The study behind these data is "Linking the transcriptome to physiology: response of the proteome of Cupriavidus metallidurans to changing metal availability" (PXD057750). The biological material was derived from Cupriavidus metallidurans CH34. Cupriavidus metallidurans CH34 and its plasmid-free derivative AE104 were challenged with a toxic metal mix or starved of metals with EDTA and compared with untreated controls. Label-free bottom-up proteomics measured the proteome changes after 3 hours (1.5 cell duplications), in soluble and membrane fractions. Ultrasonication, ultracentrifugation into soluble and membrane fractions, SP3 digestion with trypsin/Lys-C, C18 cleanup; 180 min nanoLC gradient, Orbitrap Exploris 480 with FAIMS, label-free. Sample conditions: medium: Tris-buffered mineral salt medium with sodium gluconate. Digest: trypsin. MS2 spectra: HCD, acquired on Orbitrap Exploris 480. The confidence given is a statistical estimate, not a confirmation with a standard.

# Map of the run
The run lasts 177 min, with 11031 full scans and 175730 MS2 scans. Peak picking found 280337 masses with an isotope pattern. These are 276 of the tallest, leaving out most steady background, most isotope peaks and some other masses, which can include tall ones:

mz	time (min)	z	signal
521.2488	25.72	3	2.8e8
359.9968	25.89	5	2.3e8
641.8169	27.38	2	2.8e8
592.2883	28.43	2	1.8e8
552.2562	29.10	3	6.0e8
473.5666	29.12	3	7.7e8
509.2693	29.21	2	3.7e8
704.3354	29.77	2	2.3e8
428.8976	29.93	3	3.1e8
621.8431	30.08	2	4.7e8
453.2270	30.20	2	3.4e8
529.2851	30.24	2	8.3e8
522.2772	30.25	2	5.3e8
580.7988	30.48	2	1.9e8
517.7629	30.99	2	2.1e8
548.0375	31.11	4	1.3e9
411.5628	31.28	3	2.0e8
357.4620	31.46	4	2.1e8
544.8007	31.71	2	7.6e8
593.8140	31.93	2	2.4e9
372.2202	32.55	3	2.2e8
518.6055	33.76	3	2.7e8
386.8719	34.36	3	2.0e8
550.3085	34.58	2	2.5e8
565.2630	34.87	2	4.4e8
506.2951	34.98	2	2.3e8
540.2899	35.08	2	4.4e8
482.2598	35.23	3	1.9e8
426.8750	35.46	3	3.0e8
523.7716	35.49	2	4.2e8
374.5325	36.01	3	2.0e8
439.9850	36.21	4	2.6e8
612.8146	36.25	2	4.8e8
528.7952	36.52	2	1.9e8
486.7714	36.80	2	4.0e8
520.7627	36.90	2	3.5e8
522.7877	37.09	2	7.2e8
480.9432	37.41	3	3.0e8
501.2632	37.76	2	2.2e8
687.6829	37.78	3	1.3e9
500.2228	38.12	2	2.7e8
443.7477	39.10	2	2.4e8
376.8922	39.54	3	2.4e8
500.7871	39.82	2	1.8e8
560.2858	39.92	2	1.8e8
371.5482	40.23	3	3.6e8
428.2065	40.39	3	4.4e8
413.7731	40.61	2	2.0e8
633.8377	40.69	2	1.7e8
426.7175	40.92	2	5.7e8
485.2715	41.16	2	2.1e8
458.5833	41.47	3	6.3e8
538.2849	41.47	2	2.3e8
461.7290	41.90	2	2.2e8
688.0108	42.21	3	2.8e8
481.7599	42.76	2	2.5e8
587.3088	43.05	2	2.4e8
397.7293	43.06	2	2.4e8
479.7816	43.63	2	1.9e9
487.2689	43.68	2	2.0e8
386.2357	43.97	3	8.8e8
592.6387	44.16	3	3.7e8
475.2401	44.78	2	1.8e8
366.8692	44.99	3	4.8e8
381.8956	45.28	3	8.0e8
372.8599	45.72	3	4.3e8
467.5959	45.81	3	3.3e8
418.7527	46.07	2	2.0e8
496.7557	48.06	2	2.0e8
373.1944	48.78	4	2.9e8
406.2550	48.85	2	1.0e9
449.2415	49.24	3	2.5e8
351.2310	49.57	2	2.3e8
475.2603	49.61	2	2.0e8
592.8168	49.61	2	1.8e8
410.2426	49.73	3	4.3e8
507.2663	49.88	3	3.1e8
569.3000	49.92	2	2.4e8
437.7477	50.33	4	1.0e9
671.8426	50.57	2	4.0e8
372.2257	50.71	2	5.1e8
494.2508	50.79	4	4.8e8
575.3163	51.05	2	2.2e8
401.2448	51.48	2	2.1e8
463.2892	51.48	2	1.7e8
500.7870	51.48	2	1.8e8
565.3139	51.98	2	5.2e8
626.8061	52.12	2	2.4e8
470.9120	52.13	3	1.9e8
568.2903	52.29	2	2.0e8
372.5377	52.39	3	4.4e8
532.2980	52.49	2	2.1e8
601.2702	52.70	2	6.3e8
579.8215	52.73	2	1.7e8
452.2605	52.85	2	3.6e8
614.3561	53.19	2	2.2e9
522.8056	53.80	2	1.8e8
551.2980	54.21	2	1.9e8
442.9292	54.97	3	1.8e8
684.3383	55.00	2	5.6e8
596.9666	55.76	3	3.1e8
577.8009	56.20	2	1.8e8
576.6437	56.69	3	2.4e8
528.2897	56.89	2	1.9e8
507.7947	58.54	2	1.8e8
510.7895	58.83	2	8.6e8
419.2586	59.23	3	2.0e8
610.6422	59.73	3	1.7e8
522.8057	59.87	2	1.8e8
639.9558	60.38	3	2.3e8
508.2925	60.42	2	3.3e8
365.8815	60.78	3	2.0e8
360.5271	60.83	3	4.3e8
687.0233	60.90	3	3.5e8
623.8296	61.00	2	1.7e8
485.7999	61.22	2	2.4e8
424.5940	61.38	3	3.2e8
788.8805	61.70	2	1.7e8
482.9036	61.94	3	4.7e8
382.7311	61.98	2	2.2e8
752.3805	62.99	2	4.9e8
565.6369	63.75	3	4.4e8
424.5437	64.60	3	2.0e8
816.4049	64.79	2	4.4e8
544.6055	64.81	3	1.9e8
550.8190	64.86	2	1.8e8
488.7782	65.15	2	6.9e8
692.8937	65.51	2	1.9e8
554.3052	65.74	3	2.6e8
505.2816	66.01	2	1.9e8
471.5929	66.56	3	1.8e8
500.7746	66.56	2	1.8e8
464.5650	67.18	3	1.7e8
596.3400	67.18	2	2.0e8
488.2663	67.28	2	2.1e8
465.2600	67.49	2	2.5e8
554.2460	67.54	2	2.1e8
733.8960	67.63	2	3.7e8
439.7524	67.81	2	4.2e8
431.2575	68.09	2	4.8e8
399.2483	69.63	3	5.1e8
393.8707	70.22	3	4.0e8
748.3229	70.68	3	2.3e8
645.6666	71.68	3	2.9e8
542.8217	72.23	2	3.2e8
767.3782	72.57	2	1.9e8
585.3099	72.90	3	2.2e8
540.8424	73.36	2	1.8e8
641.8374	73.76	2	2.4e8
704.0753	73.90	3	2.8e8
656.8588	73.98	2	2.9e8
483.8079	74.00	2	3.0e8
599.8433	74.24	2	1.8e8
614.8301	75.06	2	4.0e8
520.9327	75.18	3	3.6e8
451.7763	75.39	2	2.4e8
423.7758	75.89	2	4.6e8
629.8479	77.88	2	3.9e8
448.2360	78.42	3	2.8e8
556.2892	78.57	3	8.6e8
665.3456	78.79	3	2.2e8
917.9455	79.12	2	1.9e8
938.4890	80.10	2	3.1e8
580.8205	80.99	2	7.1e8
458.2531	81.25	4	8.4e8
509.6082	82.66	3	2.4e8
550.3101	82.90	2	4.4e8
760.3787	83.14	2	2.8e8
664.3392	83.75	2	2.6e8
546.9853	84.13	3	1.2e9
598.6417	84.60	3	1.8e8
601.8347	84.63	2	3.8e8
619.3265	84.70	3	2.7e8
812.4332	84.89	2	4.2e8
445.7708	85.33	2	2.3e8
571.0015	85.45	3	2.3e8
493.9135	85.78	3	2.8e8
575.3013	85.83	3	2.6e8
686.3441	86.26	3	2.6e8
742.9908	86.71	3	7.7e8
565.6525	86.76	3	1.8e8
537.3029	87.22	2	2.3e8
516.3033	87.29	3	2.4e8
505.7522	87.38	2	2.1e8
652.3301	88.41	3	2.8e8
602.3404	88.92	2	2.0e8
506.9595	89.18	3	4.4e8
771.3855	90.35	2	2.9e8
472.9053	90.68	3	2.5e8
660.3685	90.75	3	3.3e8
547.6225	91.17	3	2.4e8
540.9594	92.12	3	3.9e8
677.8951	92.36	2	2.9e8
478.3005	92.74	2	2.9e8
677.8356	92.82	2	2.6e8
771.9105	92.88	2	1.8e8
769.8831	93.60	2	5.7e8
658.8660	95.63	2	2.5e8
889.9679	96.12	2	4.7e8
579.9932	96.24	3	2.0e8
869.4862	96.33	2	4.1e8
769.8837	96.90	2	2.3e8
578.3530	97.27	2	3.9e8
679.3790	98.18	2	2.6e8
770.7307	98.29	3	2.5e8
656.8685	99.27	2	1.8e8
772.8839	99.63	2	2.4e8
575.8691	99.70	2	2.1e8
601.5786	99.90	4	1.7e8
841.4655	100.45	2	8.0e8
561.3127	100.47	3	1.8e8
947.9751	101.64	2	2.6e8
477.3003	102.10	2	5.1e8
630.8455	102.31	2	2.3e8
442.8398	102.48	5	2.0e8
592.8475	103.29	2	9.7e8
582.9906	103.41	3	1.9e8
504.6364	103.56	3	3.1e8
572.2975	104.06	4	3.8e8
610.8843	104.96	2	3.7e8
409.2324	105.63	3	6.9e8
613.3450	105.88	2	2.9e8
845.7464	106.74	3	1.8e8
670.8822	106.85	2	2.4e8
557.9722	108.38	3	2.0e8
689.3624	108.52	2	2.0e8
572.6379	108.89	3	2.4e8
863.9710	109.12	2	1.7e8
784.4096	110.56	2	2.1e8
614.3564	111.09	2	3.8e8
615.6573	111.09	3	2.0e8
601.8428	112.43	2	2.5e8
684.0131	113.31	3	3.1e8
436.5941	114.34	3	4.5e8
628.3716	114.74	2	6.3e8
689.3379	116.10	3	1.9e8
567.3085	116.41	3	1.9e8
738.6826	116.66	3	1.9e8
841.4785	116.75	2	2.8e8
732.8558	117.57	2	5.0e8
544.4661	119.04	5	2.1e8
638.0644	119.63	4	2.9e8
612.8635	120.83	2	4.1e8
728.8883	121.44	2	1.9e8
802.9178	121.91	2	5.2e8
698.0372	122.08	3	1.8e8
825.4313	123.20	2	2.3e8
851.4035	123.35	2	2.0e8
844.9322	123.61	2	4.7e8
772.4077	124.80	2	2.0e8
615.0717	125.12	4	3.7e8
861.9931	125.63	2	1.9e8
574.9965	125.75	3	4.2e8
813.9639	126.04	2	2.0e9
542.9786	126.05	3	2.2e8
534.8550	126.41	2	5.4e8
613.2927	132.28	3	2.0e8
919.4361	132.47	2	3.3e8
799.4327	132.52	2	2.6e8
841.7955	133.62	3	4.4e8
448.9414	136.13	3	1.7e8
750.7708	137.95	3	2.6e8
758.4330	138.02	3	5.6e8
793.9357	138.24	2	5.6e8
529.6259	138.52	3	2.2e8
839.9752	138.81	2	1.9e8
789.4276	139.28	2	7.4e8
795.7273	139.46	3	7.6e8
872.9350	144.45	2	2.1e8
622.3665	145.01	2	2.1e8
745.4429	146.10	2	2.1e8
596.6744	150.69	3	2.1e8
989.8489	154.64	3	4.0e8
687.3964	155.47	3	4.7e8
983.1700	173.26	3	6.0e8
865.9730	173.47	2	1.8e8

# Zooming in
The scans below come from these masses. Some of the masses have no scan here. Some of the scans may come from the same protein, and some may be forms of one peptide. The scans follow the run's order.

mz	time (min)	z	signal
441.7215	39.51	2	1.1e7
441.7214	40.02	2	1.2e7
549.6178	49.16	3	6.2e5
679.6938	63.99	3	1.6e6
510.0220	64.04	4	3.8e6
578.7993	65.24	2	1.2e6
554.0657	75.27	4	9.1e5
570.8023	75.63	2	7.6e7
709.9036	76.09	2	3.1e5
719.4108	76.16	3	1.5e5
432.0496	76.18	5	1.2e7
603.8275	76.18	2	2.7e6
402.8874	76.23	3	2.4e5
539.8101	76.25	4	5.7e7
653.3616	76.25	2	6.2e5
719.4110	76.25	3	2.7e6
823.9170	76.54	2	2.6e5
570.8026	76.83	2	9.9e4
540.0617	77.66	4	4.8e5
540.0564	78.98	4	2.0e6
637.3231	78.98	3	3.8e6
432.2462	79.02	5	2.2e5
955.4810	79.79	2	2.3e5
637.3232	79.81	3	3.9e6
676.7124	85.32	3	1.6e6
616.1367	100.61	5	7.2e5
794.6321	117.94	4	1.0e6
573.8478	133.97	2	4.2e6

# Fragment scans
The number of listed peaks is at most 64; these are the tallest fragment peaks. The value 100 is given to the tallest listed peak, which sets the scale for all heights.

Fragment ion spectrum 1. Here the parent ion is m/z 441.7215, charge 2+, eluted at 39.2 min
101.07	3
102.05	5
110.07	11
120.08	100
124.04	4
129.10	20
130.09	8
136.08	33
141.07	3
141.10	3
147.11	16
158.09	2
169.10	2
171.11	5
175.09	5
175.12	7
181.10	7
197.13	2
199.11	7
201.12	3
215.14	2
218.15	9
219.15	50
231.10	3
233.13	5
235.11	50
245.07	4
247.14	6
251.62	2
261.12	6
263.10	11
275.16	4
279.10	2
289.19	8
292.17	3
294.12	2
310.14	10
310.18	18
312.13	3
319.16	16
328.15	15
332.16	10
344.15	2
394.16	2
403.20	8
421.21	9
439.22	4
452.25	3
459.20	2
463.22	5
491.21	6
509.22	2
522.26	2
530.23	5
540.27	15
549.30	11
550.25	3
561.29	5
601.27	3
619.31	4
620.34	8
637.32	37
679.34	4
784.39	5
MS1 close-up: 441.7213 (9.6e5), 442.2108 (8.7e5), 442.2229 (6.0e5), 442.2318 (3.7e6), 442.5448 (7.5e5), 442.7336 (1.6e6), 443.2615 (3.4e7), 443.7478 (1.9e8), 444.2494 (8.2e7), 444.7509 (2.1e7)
Peptide: DFAPYAAK (prob. 99%)
Protein: ABC-type transporter, periplasmic component: HAAT family (Rmet_1862, Q1LM85)
Fragment assignments: 120.08 (imm(F)), 235.11 (a2), 136.08 (imm(Y)), 129.10 (y1-H2O), 147.11 (y1), 549.30 (y5), 263.10 (b2), 332.16 (int(APY)), 218.15 (y2), 403.20 (int(APYA)), 289.19 (y3), 620.34 (y6), 130.09 (y1-NH3), 261.12 (int(PY)), 233.13 (int(PY-CO)), 275.16 (y5²⁺), 452.25 (y4), 201.12 (y2-NH3), 141.10 (int(AP-CO)), 169.10 (int(AP))

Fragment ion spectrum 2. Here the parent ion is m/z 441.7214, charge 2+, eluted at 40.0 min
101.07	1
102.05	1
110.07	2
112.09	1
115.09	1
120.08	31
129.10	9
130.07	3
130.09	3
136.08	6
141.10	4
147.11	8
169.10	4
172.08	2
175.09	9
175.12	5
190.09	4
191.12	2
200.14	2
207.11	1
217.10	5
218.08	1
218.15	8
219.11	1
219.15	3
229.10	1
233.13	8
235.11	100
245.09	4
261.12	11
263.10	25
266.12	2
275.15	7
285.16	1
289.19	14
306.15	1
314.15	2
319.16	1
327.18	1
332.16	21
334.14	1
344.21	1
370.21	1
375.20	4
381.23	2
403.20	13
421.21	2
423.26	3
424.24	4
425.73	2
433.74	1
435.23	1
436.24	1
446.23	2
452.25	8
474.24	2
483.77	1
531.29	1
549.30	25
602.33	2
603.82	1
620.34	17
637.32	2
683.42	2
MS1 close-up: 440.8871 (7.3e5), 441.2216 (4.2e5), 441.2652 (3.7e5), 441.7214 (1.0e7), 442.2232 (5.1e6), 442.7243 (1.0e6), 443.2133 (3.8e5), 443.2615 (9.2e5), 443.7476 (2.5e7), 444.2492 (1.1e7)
The same precursor as scan 1. The peaks in common include that scan's b2, y1, y2, y3, y4, y5, y5²⁺ and y6.
Peptide: DFAPYAAK (prob. 99%)
Protein: ABC-type transporter, periplasmic component: HAAT family (Rmet_1862, Q1LM85)
Fragment assignments: 235.11 (a2), 120.08 (imm(F)), 263.10 (b2), 549.30 (y5), 332.16 (int(APY)), 620.34 (y6), 289.19 (y3), 403.20 (int(APYA)), 261.12 (int(PY)), 129.10 (y1-H2O), 218.15 (y2), 452.25 (y4), 147.11 (y1), 233.13 (int(PY-CO)), 275.15 (y5²⁺), 136.08 (imm(Y)), 169.10 (int(AP)), 141.10 (int(AP-CO)), 245.09 (b2-H2O), 130.09 (y1-NH3), 191.12 (int(FA-CO)), 200.14 (y2-H2O), 219.11 (int(FA)), 306.15 (a3), 334.14 (b3)

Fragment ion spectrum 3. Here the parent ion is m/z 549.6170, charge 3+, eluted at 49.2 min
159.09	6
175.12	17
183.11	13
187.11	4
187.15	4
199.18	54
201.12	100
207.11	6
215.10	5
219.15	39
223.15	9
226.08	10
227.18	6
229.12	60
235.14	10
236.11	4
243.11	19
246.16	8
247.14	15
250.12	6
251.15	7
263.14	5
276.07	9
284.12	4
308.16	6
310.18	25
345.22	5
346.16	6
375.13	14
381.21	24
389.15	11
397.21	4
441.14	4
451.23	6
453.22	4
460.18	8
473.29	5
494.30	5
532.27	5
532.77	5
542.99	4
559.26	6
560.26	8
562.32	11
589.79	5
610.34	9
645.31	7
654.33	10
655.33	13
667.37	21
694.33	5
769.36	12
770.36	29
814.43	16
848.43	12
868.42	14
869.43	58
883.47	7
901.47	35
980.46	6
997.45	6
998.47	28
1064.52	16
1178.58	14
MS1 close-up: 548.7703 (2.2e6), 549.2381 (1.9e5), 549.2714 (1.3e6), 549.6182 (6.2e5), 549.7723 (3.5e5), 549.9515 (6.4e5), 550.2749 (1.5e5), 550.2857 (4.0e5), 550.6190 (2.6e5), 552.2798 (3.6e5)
Peptide: LINQNYSFGHQVAR (prob. 99%)
Protein: ABC-type transporter, periplasmic component: HAAT family (Rmet_1862, Q1LM85)
Fragment assignments: 199.18 (a2), 901.47 (y8), 667.37 (y6), 175.12 (y1), 1064.52 (y9), 814.43 (y7), 1178.58 (y10), 610.34 (y5), 246.16 (y2), 645.31 (y11-NH3²⁺), 883.47 (y8-H2O), 227.18 (b2), 451.23 (y8²⁺), 345.22 (y3), 473.29 (y4), 589.79 (y10²⁺), 532.77 (y9²⁺)

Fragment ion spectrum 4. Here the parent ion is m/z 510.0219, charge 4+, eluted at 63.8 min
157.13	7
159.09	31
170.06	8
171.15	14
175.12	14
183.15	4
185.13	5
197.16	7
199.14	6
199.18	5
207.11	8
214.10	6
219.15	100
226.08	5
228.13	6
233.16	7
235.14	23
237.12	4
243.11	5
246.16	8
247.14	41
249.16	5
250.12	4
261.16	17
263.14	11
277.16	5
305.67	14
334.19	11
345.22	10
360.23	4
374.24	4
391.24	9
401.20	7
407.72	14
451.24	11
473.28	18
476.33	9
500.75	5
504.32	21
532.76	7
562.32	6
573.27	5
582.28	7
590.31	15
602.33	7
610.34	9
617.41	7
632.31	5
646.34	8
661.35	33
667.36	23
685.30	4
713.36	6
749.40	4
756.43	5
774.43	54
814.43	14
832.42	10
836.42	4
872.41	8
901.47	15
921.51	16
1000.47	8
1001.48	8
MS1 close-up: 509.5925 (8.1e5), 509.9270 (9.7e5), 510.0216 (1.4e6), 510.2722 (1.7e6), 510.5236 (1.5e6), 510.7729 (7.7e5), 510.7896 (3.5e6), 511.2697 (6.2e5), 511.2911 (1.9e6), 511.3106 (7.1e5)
Relative to scan 3, this peptide measures about 390.23 Da heavier. Recurring here: that scan's y2, y3, y4, y5, y6, y7, y8 and y8²⁺. Shifted by that mass: that scan's b2 to 617.41 (b5 here).
Peptide: KVYLINQNYSFGHQVAR (prob. 99%)
Protein: ABC-type transporter, periplasmic component: HAAT family (Rmet_1862, Q1LM85)
Fragment assignments: 667.36 (y6), 504.32 (b4), 473.28 (y4), 901.47 (y8), 175.12 (y1), 305.67 (y5²⁺), 814.43 (y7), 407.72 (y7²⁺), 334.19 (y6²⁺), 451.24 (y8²⁺), 345.22 (y3), 610.34 (y5), 476.33 (a4), 391.24 (b3), 246.16 (y2), 617.41 (b5)

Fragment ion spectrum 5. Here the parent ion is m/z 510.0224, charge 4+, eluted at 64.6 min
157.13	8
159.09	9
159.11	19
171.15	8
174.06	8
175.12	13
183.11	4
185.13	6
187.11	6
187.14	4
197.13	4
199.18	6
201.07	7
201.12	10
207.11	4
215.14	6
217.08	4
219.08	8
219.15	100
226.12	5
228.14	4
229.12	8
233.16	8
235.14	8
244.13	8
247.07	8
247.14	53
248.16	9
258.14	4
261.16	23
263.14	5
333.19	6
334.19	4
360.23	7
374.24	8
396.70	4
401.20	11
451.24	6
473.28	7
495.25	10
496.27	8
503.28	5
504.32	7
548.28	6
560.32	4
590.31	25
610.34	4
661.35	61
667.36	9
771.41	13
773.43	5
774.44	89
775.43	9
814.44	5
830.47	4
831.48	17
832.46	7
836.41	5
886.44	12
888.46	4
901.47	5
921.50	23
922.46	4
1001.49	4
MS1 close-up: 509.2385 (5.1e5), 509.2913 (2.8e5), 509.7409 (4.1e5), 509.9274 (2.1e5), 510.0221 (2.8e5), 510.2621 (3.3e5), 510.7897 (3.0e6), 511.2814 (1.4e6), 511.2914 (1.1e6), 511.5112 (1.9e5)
Same precursor as scan 4. Shared peaks include scan 4's y1, y4, y5, y6, y6²⁺, y7, y8 and y8²⁺.
Peptide: KVYLINQNYSFGHQVAR (prob. 90%)
Protein: ABC-type transporter, periplasmic component: HAAT family (Rmet_1862, Q1LM85)
Fragment assignments: 175.12 (y1), 667.36 (y6), 504.32 (b4), 473.28 (y4), 451.24 (y8²⁺), 901.47 (y8), 814.44 (y7), 610.34 (y5), 334.19 (y6²⁺)

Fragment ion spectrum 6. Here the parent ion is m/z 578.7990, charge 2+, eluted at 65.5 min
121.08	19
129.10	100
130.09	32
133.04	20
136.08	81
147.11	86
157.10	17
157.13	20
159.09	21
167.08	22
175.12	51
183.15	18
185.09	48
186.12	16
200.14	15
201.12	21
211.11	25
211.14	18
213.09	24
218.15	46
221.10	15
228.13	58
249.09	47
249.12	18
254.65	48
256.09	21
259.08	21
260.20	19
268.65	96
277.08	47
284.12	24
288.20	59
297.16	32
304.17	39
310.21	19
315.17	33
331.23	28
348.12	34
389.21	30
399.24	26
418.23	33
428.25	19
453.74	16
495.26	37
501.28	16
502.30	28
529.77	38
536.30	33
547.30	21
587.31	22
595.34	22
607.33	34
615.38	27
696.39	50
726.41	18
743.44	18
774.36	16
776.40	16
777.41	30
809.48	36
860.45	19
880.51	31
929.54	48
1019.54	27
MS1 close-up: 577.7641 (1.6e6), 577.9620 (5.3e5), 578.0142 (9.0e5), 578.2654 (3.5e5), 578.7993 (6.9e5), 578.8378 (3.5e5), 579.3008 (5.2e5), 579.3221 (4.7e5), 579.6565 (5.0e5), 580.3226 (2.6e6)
Peptide: M(+15.99)EALTTYLAK (prob. 99%)
Protein: ABC-type transporter, periplasmic component: HAAT family (Rmet_1862, Q1LM85)
Fragment assignments: 129.10 (y1-H2O), 147.11 (y1), 136.08 (imm(Y)), 696.39 (y6), 277.08 (b2), 249.09 (a2), 218.15 (y2), 809.48 (y7), 348.12 (b3), 130.09 (y1-NH3), 880.51 (y8), 331.23 (y3), 213.09 (b2-CH4SO), 284.12 (b3-CH4SO), 595.34 (y5), 201.12 (y2-NH3), 259.08 (b2-H2O), 200.14 (y2-H2O)

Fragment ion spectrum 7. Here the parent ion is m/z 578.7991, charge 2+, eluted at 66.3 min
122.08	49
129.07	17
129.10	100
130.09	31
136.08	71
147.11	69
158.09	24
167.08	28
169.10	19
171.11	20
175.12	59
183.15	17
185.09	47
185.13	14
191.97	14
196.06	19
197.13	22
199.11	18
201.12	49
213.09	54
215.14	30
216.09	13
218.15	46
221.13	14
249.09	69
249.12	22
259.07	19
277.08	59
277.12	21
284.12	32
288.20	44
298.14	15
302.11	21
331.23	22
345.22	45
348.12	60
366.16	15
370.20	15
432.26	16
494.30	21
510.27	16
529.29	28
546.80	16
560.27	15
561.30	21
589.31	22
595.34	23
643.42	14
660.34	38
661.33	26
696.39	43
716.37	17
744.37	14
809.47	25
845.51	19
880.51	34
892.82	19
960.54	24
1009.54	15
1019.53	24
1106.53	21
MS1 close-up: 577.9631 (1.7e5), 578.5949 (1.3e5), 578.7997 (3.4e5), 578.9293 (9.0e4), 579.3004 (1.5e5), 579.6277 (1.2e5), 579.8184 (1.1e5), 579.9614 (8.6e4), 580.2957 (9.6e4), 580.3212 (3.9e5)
Same precursor as scan 6. The peaks in common include that scan's b3, y1, y2, y3, y5, y6, y7 and y8.
Peptide: M(+15.99)EALTTYLAK (prob. 99%)
Protein: ABC-type transporter, periplasmic component: HAAT family (Rmet_1862, Q1LM85)
Fragment assignments: 129.10 (y1-H2O), 136.08 (imm(Y)), 147.11 (y1), 249.09 (a2), 348.12 (b3), 277.08 (b2), 213.09 (b2-CH4SO), 201.12 (y2-NH3), 218.15 (y2), 696.39 (y6), 880.51 (y8), 284.12 (b3-CH4SO), 130.09 (y1-NH3), 809.47 (y7), 595.34 (y5), 331.23 (y3), 494.30 (y4), 259.07 (b2-H2O), 546.80 (parent-CH4SO²⁺), 1009.54 (y9)

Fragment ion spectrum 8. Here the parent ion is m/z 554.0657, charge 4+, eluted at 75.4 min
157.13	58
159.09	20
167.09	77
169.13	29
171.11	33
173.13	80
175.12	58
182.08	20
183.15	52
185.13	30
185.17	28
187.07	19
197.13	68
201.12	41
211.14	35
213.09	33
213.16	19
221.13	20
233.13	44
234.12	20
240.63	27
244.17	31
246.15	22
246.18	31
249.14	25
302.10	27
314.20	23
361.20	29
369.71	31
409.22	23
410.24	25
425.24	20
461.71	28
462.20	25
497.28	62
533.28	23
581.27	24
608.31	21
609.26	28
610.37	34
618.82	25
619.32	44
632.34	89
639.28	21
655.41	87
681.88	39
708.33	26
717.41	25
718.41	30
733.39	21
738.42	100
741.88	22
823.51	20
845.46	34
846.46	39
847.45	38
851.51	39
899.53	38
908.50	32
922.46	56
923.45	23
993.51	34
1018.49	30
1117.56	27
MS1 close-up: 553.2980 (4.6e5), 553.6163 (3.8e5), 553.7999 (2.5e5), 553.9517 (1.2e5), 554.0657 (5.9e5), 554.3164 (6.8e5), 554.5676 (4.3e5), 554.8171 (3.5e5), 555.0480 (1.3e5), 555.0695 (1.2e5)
Peptide: KRPDIQIVGEDLH(+57.02)PLAQVK (prob. 35%)
Protein: ABC-type transporter, periplasmic component: HAAT family (Rmet_1862, Q1LM85), if the peptide is right
Fragment assignments: 738.42 (b6), 632.34 (y11²⁺), 655.41 (y6), 497.28 (b4), 851.51 (b7), 681.88 (y12²⁺), 610.37 (b5), 369.71 (b6²⁺), 246.18 (y2), 361.20 (b6-NH3²⁺), 240.63 (b4-NH3²⁺), 302.10 (int(GED)), 410.24 (int(PLAQ)), 249.14 (b4²⁺), 425.24 (y7²⁺), 823.51 (a7)

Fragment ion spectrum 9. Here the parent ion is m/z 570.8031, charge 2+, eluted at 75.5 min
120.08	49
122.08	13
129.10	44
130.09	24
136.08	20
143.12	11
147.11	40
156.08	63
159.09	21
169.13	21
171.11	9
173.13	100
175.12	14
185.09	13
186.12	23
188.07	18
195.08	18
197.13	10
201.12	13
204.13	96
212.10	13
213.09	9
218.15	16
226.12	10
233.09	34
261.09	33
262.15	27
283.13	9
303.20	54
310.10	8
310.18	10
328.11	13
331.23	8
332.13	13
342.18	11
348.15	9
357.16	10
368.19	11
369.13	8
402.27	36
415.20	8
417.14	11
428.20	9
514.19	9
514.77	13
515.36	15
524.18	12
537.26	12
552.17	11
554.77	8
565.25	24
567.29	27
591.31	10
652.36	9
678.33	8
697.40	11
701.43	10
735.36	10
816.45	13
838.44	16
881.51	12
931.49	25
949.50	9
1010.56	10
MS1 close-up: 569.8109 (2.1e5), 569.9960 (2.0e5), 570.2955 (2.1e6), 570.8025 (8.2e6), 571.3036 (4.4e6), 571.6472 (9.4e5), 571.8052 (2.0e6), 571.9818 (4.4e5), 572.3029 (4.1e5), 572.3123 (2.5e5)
Compared with scan 6, the neutral mass is about 15.99 Da lighter. The peaks in common include that scan's y1, y2 and y3. Moved by the same mass: scan 6's b2 to 261.09, b3 to 332.13.
Peptide: MEALTTYLAK (prob. 99%)
Protein: ABC-type transporter, periplasmic component: HAAT family (Rmet_1862, Q1LM85)
Fragment assignments: 129.10 (y1-H2O), 147.11 (y1), 233.09 (a2), 261.09 (b2), 130.09 (y1-NH3), 136.08 (imm(Y)), 218.15 (y2), 332.13 (b3), 201.12 (y2-NH3), 331.23 (y3)

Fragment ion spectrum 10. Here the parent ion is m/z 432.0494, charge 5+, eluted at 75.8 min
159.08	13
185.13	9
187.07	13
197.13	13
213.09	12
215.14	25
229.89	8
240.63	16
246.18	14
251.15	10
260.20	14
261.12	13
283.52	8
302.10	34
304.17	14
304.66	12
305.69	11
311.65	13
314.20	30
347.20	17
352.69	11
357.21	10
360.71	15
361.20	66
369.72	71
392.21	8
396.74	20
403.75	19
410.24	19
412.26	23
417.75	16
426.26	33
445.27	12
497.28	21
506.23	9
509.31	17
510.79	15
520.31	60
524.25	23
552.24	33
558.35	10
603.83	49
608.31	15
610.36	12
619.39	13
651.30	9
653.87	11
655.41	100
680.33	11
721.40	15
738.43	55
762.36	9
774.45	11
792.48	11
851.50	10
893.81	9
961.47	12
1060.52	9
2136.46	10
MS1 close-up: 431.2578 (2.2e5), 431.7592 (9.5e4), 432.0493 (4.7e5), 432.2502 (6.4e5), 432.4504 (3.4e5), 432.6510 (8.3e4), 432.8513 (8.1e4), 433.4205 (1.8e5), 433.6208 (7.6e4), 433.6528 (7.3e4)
Peptide: KRPDIQIVGEDLHPLAQVK (prob. 99%)
Protein: ABC-type transporter, periplasmic component: HAAT family (Rmet_1862, Q1LM85)
Fragment assignments: 655.41 (y6), 369.72 (b6²⁺), 361.20 (b6-NH3²⁺), 738.43 (b6), 603.83 (y11²⁺), 302.10 (int(GED)), 426.26 (b7²⁺), 497.28 (b4), 396.74 (y7²⁺), 410.24 (int(PLAQ)), 509.31 (int(PLAQV)), 240.63 (b4-NH3²⁺), 417.75 (b7-NH3²⁺), 510.79 (y9²⁺), 360.71 (b6-H2O²⁺), 721.40 (b6-NH3), 246.18 (y2), 159.08 (int(GE-CO)), 187.07 (int(GE)), 213.09 (int(PD)), 445.27 (y4), 610.36 (b5), 792.48 (y7), 305.69 (b5²⁺), 251.15 (int(LH)), 357.21 (y3-NH3), 558.35 (y5), 851.50 (b7), 185.13 (int(LA))

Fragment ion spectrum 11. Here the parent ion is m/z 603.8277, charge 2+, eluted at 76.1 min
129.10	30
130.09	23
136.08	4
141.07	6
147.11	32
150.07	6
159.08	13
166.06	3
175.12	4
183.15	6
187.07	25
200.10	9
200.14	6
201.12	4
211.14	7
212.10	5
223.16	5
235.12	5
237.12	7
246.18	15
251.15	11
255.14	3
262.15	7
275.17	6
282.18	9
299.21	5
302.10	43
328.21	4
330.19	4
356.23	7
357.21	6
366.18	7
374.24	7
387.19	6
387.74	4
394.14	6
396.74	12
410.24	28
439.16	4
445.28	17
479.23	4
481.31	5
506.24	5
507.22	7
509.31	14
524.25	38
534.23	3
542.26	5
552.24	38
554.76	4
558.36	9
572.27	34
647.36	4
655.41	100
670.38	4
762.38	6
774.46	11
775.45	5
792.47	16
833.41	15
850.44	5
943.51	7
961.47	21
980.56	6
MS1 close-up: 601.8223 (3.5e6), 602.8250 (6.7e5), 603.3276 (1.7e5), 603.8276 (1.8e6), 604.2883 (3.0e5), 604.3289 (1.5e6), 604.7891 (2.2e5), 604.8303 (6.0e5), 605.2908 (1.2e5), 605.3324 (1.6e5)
Compared with scan 10, this peptide measures about 949.57 Da lighter. The two peak together, so the shorter may have broken off the longer in the ion source. The peaks in common include scan 10's y2, y4, y5, y6, y7 and y7²⁺.
Peptide: GEDLHPLAQVK (prob. 99%)
Protein: ABC-type transporter, periplasmic component: HAAT family (Rmet_1862, Q1LM85)
Fragment assignments: 655.41 (y6), 302.10 (b3), 552.24 (b5), 524.25 (a5), 147.11 (y1), 129.10 (y1-H2O), 410.24 (int(PLAQ)), 187.07 (b2), 130.09 (y1-NH3), 961.47 (b9), 445.28 (y4), 792.47 (y7), 246.18 (y2), 833.41 (b8), 509.31 (int(PLAQV)), 159.08 (a2), 396.74 (y7²⁺), 251.15 (int(LH)), 558.36 (y5), 282.18 (int(PLA)), 200.10 (int(AQ)), 366.18 (int(DLH)), 211.14 (int(PL)), 374.24 (y3), 356.23 (y3-H2O), 183.15 (int(PL-CO)), 357.21 (y3-NH3), 762.38 (b7), 775.45 (y7-NH3), 235.12 (int(HP)), 223.16 (int(LH-CO)), 328.21 (y6²⁺), 534.23 (b5-H2O)

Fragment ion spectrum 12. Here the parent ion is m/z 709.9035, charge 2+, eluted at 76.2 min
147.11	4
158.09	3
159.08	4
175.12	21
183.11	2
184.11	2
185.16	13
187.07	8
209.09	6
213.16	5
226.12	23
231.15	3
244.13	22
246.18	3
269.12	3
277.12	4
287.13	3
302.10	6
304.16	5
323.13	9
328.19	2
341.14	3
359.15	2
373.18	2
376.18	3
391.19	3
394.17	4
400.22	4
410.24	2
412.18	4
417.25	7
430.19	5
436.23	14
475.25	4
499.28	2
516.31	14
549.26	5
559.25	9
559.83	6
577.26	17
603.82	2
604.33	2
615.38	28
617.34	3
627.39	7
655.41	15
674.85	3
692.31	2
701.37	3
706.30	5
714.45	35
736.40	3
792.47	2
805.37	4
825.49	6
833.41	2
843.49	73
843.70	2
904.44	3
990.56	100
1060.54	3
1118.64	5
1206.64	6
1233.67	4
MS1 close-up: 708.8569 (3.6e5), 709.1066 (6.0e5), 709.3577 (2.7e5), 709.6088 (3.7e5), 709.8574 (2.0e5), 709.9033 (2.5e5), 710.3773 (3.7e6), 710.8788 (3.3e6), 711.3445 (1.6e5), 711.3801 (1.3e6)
Peptide: IVGEDLHPLAQVK (prob. 40%)
Protein: ABC-type transporter, periplasmic component: HAAT family (Rmet_1862, Q1LM85), if the peptide is right
Fragment assignments: 655.41 (y6), 185.16 (a2), 1206.64 (y11), 213.16 (b2), 147.11 (y1), 246.18 (y2), 792.47 (y7), 603.82 (y11²⁺)

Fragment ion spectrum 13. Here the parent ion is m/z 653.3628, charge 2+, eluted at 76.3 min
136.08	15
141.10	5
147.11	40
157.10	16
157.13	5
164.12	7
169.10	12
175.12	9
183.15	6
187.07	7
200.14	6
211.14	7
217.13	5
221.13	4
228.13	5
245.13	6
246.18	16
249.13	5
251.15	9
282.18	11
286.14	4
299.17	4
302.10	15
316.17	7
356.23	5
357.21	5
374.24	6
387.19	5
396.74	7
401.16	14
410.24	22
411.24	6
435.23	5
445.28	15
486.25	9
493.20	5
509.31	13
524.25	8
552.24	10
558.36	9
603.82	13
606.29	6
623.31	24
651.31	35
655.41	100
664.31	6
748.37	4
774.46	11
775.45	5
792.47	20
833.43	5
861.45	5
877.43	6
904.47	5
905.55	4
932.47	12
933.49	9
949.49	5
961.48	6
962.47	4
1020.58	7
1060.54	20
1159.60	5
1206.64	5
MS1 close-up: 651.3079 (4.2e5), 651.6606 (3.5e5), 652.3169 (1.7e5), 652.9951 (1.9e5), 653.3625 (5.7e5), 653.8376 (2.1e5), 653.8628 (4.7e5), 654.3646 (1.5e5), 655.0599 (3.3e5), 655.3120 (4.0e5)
Against scan 11, this peptide measures about 99.07 Da heavier. The peaks in common include that scan's y1, y2, y3, y4, y5, y6, y7 and y7²⁺. Moved by the same mass: that scan's b2 to 286.14 (b3 here), b3 to 401.16 (b4 here), b5 to 651.31 (b6 here), b7 to 861.45 (b8 here), b8 to 932.47 (b9 here).
Peptide: VGEDLHPLAQVK (prob. 99%)
Protein: ABC-type transporter, periplasmic component: HAAT family (Rmet_1862, Q1LM85)
Fragment assignments: 655.41 (y6), 147.11 (y1), 651.31 (b6), 623.31 (a6), 410.24 (int(PLAQ)), 1060.54 (b10), 792.47 (y7), 157.10 (b2), 246.18 (y2), 302.10 (int(GED)), 445.28 (y4), 401.16 (b4), 603.82 (y11²⁺), 509.31 (int(PLAQV)), 932.47 (b9), 282.18 (int(PLA)), 558.36 (y5), 251.15 (int(LH)), 1020.58 (y9), 187.07 (int(GE)), 211.14 (int(PL)), 396.74 (y7²⁺), 183.15 (int(PL-CO)), 200.14 (int(QV-CO)), 374.24 (y3), 228.13 (int(QV)), 861.45 (b8), 356.23 (y3-H2O), 775.45 (y7-NH3), 1159.60 (b11), 357.21 (y3-NH3), 1206.64 (y11), 905.55 (y8), 748.37 (b7), 286.14 (b3), 299.17 (int(AQV))

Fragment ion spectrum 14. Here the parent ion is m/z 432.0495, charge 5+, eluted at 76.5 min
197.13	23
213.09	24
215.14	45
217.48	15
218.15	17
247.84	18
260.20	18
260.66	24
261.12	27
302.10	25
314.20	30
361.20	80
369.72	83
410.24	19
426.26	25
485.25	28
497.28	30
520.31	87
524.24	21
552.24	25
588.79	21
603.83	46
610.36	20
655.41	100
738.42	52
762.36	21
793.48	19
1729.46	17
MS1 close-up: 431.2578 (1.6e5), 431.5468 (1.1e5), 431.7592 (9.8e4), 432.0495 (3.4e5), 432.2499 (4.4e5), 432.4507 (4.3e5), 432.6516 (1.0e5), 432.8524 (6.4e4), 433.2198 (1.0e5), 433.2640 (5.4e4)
Same precursor as scan 10. Shared peaks include that scan's b4, b6, b6²⁺, b7²⁺, y6 and y11²⁺.
Peptide: KRPDIQIVGEDLHPLAQVK (prob. 90%)
Protein: ABC-type transporter, periplasmic component: HAAT family (Rmet_1862, Q1LM85)
Fragment assignments: 655.41 (y6), 369.72 (b6²⁺), 361.20 (b6-NH3²⁺), 738.42 (b6), 603.83 (y11²⁺), 497.28 (b4), 426.26 (b7²⁺), 302.10 (int(GED)), 213.09 (int(PD)), 410.24 (int(PLAQ))

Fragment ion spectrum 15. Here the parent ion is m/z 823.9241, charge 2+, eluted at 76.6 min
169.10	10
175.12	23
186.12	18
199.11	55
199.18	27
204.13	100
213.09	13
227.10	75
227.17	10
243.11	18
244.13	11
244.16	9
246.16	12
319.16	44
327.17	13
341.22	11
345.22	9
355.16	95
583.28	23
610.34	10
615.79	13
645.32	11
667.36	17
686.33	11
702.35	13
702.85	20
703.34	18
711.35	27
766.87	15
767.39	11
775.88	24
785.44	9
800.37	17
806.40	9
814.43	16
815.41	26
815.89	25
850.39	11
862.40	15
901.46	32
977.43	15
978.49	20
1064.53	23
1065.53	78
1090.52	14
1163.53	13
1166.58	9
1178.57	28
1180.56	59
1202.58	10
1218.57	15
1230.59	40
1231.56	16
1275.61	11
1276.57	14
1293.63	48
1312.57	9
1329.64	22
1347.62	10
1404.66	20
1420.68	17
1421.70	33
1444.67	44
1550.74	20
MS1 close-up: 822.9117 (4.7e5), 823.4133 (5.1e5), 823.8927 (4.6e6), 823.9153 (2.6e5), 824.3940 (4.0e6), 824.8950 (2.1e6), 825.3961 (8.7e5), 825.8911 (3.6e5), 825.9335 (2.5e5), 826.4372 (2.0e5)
Same neutral mass as scan 3, at another charge, but 27 min later. Recurring here: scan 3's y2, y3, y5, y6, y7, y8, y9 and y10.
Peptide: LINQNYSFGHQVAR (prob. 99%)
Protein: ABC-type transporter, periplasmic component: HAAT family (Rmet_1862, Q1LM85)
Fragment assignments: 901.46 (y8), 1178.57 (y10), 199.18 (a2), 815.41 (parent-NH3²⁺), 1064.53 (y9), 175.12 (y1), 1420.68 (y12), 667.36 (y6), 814.43 (y7), 246.16 (y2), 341.22 (b3), 767.39 (y13²⁺), 645.32 (y11-NH3²⁺), 227.17 (b2), 610.34 (y5), 345.22 (y3)

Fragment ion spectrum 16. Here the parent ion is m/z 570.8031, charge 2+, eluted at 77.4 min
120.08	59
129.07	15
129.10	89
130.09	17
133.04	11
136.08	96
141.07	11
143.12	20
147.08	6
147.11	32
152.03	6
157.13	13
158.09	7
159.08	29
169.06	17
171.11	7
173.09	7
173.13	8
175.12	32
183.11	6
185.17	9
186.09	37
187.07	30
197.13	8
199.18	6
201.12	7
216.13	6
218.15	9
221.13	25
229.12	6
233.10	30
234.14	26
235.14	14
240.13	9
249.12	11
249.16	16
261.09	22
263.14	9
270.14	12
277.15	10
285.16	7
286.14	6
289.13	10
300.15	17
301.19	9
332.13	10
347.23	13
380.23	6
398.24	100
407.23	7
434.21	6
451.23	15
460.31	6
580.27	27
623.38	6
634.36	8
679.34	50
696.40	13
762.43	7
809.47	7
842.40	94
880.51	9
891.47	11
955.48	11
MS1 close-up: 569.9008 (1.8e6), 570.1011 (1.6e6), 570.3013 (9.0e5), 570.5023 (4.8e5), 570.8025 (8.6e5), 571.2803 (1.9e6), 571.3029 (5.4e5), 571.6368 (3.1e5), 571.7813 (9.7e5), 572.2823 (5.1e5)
The same precursor as scan 9, but 2 min later. The peaks in common include scan 9's b2, b3, y1 and y2.
Peptide: MEALTTYLAK (prob. 99%)
Protein: ABC-type transporter, periplasmic component: HAAT family (Rmet_1862, Q1LM85)
Fragment assignments: 136.08 (imm(Y)), 129.10 (y1-H2O), 147.11 (y1), 233.10 (a2), 261.09 (b2), 130.09 (y1-NH3), 696.40 (y6), 332.13 (b3), 218.15 (y2), 880.51 (y8), 201.12 (y2-NH3)
Likely interfering peptide: DAIYVEFER, 2+, precursor 571.28. Ions: 175.12 (y1), 187.07 (b2), 300.15 (b3), 451.23 (y3), 580.27 (y4), 679.34 (y5), 842.40 (y6), 955.48 (y7)

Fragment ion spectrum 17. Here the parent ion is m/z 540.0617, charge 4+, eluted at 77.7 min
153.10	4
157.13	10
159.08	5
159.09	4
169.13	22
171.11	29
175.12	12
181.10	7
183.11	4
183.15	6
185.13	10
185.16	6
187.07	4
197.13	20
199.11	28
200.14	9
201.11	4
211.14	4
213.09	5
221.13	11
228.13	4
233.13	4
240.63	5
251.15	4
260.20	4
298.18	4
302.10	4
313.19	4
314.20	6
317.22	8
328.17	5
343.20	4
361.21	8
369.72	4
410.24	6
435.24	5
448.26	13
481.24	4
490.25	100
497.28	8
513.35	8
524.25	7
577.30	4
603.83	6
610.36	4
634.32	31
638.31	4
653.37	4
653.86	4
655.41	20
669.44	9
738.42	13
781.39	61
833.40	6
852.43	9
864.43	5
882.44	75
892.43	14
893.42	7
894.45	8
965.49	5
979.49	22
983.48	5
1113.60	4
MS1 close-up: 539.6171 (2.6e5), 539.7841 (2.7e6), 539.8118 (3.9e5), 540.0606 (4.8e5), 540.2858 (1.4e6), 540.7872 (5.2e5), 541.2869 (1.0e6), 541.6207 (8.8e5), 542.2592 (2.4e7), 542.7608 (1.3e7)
Peptide: KRPDIQIVGEDLHPLAQVK with an M+1 precursor (prob. 50%)
Protein: ABC-type transporter, periplasmic component: HAAT family (Rmet_1862, Q1LM85), if the peptide is right
Fragment assignments: 655.41 (y6), 738.42 (b6), 497.28 (b4), 361.21 (b6-NH3²⁺), 603.83 (y11²⁺), 240.63 (b4-NH3²⁺), 653.86 (y12²⁺ iso1), 653.37 (y12²⁺), 610.36 (b5), 369.72 (b6²⁺)

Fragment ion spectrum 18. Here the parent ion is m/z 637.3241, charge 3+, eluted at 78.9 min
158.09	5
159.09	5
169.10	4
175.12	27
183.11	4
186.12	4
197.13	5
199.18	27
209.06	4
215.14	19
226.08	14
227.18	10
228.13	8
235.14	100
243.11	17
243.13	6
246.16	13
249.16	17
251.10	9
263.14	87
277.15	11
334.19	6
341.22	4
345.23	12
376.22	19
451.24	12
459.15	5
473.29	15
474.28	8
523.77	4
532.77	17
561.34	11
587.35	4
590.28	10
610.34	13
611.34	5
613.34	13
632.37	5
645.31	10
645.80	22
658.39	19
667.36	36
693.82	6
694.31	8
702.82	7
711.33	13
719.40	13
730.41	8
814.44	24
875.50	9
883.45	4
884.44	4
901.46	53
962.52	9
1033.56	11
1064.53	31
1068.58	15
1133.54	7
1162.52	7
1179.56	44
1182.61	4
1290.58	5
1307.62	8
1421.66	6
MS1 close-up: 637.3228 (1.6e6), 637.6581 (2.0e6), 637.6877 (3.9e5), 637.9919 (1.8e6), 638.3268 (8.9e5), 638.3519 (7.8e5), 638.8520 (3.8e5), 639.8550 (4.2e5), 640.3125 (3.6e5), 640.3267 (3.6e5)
Relative to scan 4, the neutral mass is about 127.11 Da lighter. Recurring here: that scan's y3, y4, y5, y6, y6²⁺, y7, y8 and y8²⁺.
Peptide: VYLINQN(+0.98)YSFGHQVAR (prob. 99%)
Protein: ABC-type transporter, periplasmic component: HAAT family (Rmet_1862, Q1LM85)
Fragment assignments: 235.14 (a2), 263.14 (b2), 901.46 (y8), 1179.56 (y10), 667.36 (y6), 1064.53 (y9), 199.18 (int(LI-CO)), 175.12 (y1), 814.44 (y7), 645.80 (y11-NH3²⁺), 376.22 (b3), 249.16 (int(YL-CO)), 532.77 (y9²⁺), 243.11 (int(NQ)), 473.29 (y4), 610.34 (y5), 246.16 (y2), 711.33 (y12²⁺), 345.23 (y3), 451.24 (y8²⁺), 277.15 (int(YL)), 645.31 (y11-H2O²⁺), 227.18 (int(LI)), 590.28 (y10²⁺), 1307.62 (y11), 228.13 (int(IN)), 702.82 (y12-NH3²⁺), 1162.52 (y10-NH3), 1421.66 (y12), 334.19 (y6²⁺), 1290.58 (y11-NH3), 158.09 (y1-NH3), 341.22 (int(LIN)), 884.44 (y8-NH3), 883.45 (y8-H2O), 523.77 (y9-H2O²⁺)

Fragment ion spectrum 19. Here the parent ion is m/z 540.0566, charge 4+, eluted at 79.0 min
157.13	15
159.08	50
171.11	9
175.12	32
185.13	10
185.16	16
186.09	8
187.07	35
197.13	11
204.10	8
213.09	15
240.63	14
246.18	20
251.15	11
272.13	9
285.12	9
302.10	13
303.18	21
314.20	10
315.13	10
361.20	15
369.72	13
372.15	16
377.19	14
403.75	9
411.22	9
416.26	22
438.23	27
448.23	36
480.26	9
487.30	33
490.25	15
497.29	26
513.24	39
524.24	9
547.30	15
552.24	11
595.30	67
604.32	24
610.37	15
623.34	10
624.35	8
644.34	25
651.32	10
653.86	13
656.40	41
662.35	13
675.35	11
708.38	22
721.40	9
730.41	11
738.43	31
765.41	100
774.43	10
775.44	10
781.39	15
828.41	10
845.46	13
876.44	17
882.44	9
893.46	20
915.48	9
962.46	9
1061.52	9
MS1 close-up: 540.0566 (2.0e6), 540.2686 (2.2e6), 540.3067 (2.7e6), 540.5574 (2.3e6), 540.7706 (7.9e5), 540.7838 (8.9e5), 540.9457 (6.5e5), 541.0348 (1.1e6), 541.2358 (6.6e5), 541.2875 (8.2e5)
Compared with scan 14, this peptide measures about 0.99 Da heavier. Shared peaks include that scan's b4, b6 and b6²⁺. Moved by the same mass, divided by the ion's charge: that scan's y6 to 656.40, y11²⁺ to 604.32.
Peptide: KRPDIQIVGEDLHPLAQ(+0.98)VK (prob. 85%)
Protein: ABC-type transporter, periplasmic component: HAAT family (Rmet_1862, Q1LM85)
Fragment assignments: 656.40 (y6), 738.43 (b6), 497.29 (b4), 604.32 (y11²⁺), 246.18 (y2), 361.20 (b6-NH3²⁺), 610.37 (b5), 240.63 (b4-NH3²⁺), 369.72 (b6²⁺), 302.10 (int(GED)), 653.86 (y12²⁺), 774.43 (y14²⁺), 480.26 (b4-NH3), 721.40 (b6-NH3), 411.22 (int(PLAQ(+0.98)))

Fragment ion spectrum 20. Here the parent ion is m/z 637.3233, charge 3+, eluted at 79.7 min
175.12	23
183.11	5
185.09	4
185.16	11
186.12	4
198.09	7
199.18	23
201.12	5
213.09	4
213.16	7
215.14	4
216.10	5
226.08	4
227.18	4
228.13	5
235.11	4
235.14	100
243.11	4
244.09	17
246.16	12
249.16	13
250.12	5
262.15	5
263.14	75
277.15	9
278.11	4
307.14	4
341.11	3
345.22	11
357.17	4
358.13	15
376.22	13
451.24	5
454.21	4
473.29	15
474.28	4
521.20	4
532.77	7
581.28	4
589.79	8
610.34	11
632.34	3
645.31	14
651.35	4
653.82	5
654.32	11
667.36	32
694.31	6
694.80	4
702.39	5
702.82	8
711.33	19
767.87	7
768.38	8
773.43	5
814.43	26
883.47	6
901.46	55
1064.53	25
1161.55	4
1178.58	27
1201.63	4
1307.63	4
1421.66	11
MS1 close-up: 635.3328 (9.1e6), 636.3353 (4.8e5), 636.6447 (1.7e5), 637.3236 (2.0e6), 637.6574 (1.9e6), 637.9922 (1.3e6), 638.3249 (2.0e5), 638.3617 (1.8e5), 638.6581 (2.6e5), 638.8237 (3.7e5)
The same precursor as scan 18. A modification may sit on another residue here, which would move the fragments between the two sites. Recurring here: that scan's y6, y7, y8, y8²⁺, y9, y9²⁺, y12 and y12²⁺.
Peptide: VYLIN(+0.98)QNYSFGHQVAR (prob. 85%) or VYLINQ(+0.98)NYSFGHQVAR (prob. 10%)
Protein: ABC-type transporter, periplasmic component: HAAT family (Rmet_1862, Q1LM85)
Fragment assignments (top candidate): 235.14 (a2), 263.14 (b2), 901.46 (y8), 667.36 (y6), 1178.58 (y10), 814.43 (y7), 1064.53 (y9), 199.18 (int(LI-CO)), 175.12 (y1), 711.33 (y12²⁺), 244.09 (int(N(+0.98)Q)), 358.13 (int(N(+0.98)QN)), 473.29 (y4), 645.31 (y11-NH3²⁺), 376.22 (b3), 249.16 (int(YL-CO)), 246.16 (y2), 1421.66 (y12), 610.34 (y5), 345.22 (y3), 277.15 (int(YL)), 702.82 (y12-NH3²⁺), 768.38 (y13²⁺ iso1), 589.79 (y10²⁺), 767.87 (y13²⁺), 532.77 (y9²⁺), 228.13 (int(QV)), 250.12 (int(NY-CO)), 653.82 (y11²⁺), 451.24 (y8²⁺), 216.10 (int(N(+0.98)Q-CO)), 1161.55 (y10-NH3), 278.11 (int(NY)), 227.18 (int(LI)), 521.20 (int(N(+0.98)QNY)), 581.28 (y10-NH3²⁺), 243.11 (int(QN))

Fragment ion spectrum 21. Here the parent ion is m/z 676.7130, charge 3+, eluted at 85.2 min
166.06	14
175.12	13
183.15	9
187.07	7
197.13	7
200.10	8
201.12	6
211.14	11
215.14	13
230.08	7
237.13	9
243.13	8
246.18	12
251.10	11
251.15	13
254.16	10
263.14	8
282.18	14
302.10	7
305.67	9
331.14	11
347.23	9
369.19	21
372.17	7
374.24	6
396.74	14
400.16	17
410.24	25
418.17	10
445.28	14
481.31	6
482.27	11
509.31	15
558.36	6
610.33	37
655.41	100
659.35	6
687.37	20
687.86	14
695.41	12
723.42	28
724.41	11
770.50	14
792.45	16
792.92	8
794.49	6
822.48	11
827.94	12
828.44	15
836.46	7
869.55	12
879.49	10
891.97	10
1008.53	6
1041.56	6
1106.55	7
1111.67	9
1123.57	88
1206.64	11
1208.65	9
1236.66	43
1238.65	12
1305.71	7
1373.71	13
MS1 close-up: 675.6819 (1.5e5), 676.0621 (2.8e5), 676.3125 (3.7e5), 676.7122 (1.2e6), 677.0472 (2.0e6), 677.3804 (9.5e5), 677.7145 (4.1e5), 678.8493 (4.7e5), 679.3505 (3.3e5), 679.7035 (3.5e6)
Compared with scan 10, this peptide measures about 128.09 Da lighter. Shared peaks include that scan's y2, y4, y5, y6 and y7²⁺. Moved by the same mass, divided by the ion's charge: that scan's b4 to 369.19 (b3 here), b5 to 482.27 (b4 here), b6 to 610.33 (b5 here), b6²⁺ to 305.67 (b5²⁺ here).
Peptide: RPDIQIVGEDLHPLAQVK (prob. 99%)
Protein: ABC-type transporter, periplasmic component: HAAT family (Rmet_1862, Q1LM85)
Fragment assignments: 655.41 (y6), 1123.57 (b10), 1236.66 (b11), 610.33 (b5), 723.42 (b6), 410.24 (int(PLAQ)), 369.19 (b3), 687.37 (b12²⁺), 828.44 (b15²⁺ iso1), 509.31 (int(PLAQV)), 282.18 (int(PLA)), 445.28 (y4), 396.74 (y7²⁺), 251.15 (int(LH)), 1373.71 (b12), 827.94 (b15²⁺), 246.18 (y2), 695.41 (a6), 211.14 (int(PL)), 822.48 (b7), 482.27 (b4), 1206.64 (y11), 879.49 (b8), 891.97 (b16²⁺), 254.16 (b2), 305.67 (b5²⁺), 1208.65 (a11), 183.15 (int(PL-CO)), 237.13 (b2-NH3), 200.10 (int(AQ)), 1106.55 (b10-NH3), 302.10 (int(GED)), 1305.71 (y12), 187.07 (int(GE)), 1008.53 (b9), 558.36 (y5), 374.24 (y3)

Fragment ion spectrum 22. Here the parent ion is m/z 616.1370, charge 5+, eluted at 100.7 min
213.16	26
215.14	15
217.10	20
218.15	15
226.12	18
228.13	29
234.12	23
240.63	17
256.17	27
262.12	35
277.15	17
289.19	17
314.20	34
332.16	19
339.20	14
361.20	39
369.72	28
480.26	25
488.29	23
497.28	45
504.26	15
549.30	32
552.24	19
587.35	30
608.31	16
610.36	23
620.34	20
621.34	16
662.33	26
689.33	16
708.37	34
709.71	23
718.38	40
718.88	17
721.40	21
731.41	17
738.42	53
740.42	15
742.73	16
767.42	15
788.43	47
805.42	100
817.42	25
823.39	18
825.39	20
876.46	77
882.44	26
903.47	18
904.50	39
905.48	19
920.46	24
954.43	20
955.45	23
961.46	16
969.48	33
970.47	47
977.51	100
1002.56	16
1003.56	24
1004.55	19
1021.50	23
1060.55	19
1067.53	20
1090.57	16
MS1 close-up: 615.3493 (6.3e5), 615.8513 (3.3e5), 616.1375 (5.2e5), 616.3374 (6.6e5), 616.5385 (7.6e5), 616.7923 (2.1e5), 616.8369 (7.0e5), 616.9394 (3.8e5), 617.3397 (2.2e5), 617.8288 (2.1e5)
Against scan 14, the neutral mass is about 920.44 Da heavier. The peaks in common include scan 14's b4, b6 and b6²⁺.
Peptide: KRPDIQIVGEDLHPLAQVK(+57.02)DFAPYAAK (prob. 65%)
Protein: ABC-type transporter, periplasmic component: HAAT family (Rmet_1862, Q1LM85), if the peptide is right
Fragment assignments: 977.51 (b26³⁺), 738.42 (b6), 788.43 (y14²⁺), 497.28 (b4), 904.50 (y16-H2O²⁺), 361.20 (b6-NH3²⁺), 549.30 (y5), 369.72 (b6²⁺), 882.44 (y8), 480.26 (b4-NH3), 709.71 (y19³⁺), 610.36 (b5), 721.40 (b6-NH3), 620.34 (y6), 1067.53 (y9), 332.16 (int(APY)), 240.63 (b4-NH3²⁺), 289.19 (y3), 742.73 (y20³⁺), 767.42 (y7), 218.15 (y2)

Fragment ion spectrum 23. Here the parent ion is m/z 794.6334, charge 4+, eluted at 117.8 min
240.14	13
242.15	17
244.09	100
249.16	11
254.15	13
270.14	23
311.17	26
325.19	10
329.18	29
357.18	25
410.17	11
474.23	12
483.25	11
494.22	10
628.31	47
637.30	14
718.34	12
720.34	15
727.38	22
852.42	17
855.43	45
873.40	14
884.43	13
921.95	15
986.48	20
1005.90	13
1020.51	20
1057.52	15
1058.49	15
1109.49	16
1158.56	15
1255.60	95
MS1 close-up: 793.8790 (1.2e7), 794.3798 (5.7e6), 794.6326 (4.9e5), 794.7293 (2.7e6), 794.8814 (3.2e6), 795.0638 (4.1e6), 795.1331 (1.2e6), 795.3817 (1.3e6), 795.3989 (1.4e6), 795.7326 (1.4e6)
Peptide: DAGLPVNYYTYYAATTGVPTAMGASGAEHVK (prob. 90%)
Protein: ABC-type transporter, periplasmic component: HAAT family (Rmet_1862, Q1LM85)
Fragment assignments: 244.09 (b3), 1255.60 (y13), 628.31 (y13²⁺), 855.43 (y9), 329.18 (a4), 311.17 (int(PVN)), 357.18 (b4), 727.38 (y7), 986.48 (y10), 242.15 (int(AGL)), 1057.52 (y11), 1158.56 (y12), 637.30 (int(PVNYY)), 254.15 (int(GVP))

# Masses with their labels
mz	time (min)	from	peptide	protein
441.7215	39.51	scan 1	DFAPYAAK	ABC-type transporter, periplasmic component: HAAT family (Q1LM85)
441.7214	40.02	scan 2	DFAPYAAK	ABC-type transporter, periplasmic component: HAAT family (Q1LM85)
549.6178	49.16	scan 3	LINQNYSFGHQVAR	ABC-type transporter, periplasmic component: HAAT family (Q1LM85)
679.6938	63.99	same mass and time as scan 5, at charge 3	KVYLINQNYSFGHQVAR	ABC-type transporter, periplasmic component: HAAT family (Q1LM85)
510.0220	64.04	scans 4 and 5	KVYLINQNYSFGHQVAR	ABC-type transporter, periplasmic component: HAAT family (Q1LM85)
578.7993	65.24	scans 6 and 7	M(+15.99)EALTTYLAK	ABC-type transporter, periplasmic component: HAAT family (Q1LM85)
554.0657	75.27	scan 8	KRPDIQIVGEDLH(+57.02)PLAQVK (only a guess)	ABC-type transporter, periplasmic component: HAAT family (Q1LM85), if the peptide is right
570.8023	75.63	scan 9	MEALTTYLAK	ABC-type transporter, periplasmic component: HAAT family (Q1LM85)
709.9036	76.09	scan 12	IVGEDLHPLAQVK (only a guess)	ABC-type transporter, periplasmic component: HAAT family (Q1LM85), if the peptide is right
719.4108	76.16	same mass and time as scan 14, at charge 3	KRPDIQIVGEDLHPLAQVK	ABC-type transporter, periplasmic component: HAAT family (Q1LM85)
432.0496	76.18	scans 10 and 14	KRPDIQIVGEDLHPLAQVK	ABC-type transporter, periplasmic component: HAAT family (Q1LM85)
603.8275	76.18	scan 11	GEDLHPLAQVK	ABC-type transporter, periplasmic component: HAAT family (Q1LM85)
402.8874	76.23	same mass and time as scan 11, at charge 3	GEDLHPLAQVK	ABC-type transporter, periplasmic component: HAAT family (Q1LM85)
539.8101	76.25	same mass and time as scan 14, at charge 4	KRPDIQIVGEDLHPLAQVK	ABC-type transporter, periplasmic component: HAAT family (Q1LM85)
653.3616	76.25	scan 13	VGEDLHPLAQVK	ABC-type transporter, periplasmic component: HAAT family (Q1LM85)
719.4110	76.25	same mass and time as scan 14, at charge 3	KRPDIQIVGEDLHPLAQVK	ABC-type transporter, periplasmic component: HAAT family (Q1LM85)
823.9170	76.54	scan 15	LINQNYSFGHQVAR	ABC-type transporter, periplasmic component: HAAT family (Q1LM85)
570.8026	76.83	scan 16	MEALTTYLAK	ABC-type transporter, periplasmic component: HAAT family (Q1LM85)
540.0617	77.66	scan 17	KRPDIQIVGEDLHPLAQVK with an M+1 precursor (uncertain)	ABC-type transporter, periplasmic component: HAAT family (Q1LM85), if the peptide is right
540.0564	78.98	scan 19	KRPDIQIVGEDLHPLAQ(+0.98)VK	ABC-type transporter, periplasmic component: HAAT family (Q1LM85)
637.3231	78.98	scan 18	VYLINQN(+0.98)YSFGHQVAR	ABC-type transporter, periplasmic component: HAAT family (Q1LM85)
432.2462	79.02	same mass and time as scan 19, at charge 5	KRPDIQIVGEDLHPLAQ(+0.98)VK	ABC-type transporter, periplasmic component: HAAT family (Q1LM85)
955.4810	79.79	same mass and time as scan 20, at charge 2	VYLIN(+0.98)QNYSFGHQVAR (site uncertain)	ABC-type transporter, periplasmic component: HAAT family (Q1LM85)
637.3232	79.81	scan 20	VYLIN(+0.98)QNYSFGHQVAR (site uncertain)	ABC-type transporter, periplasmic component: HAAT family (Q1LM85)
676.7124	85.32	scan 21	RPDIQIVGEDLHPLAQVK	ABC-type transporter, periplasmic component: HAAT family (Q1LM85)
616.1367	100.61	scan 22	KRPDIQIVGEDLHPLAQVK(+57.02)DFAPYAAK (uncertain)	ABC-type transporter, periplasmic component: HAAT family (Q1LM85), if the peptide is right
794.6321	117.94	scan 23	DAGLPVNYYTYYAATTGVPTAMGASGAEHVK	ABC-type transporter, periplasmic component: HAAT family (Q1LM85)
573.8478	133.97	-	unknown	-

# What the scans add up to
- Scans 1, 2, 3, 4, 5, 6, 7, 9, 10, 11, 13, 14, 15, 16, 18, 19, 20, 21 and 23: 10 peptides of ABC-type transporter, periplasmic component: HAAT family (Rmet_1862, Q1LM85). These scans cover residues 161-170, 176-192, 201-227 and 254-284 of its 416 residues. Scans 8, 12, 17 and 22 may belong here too.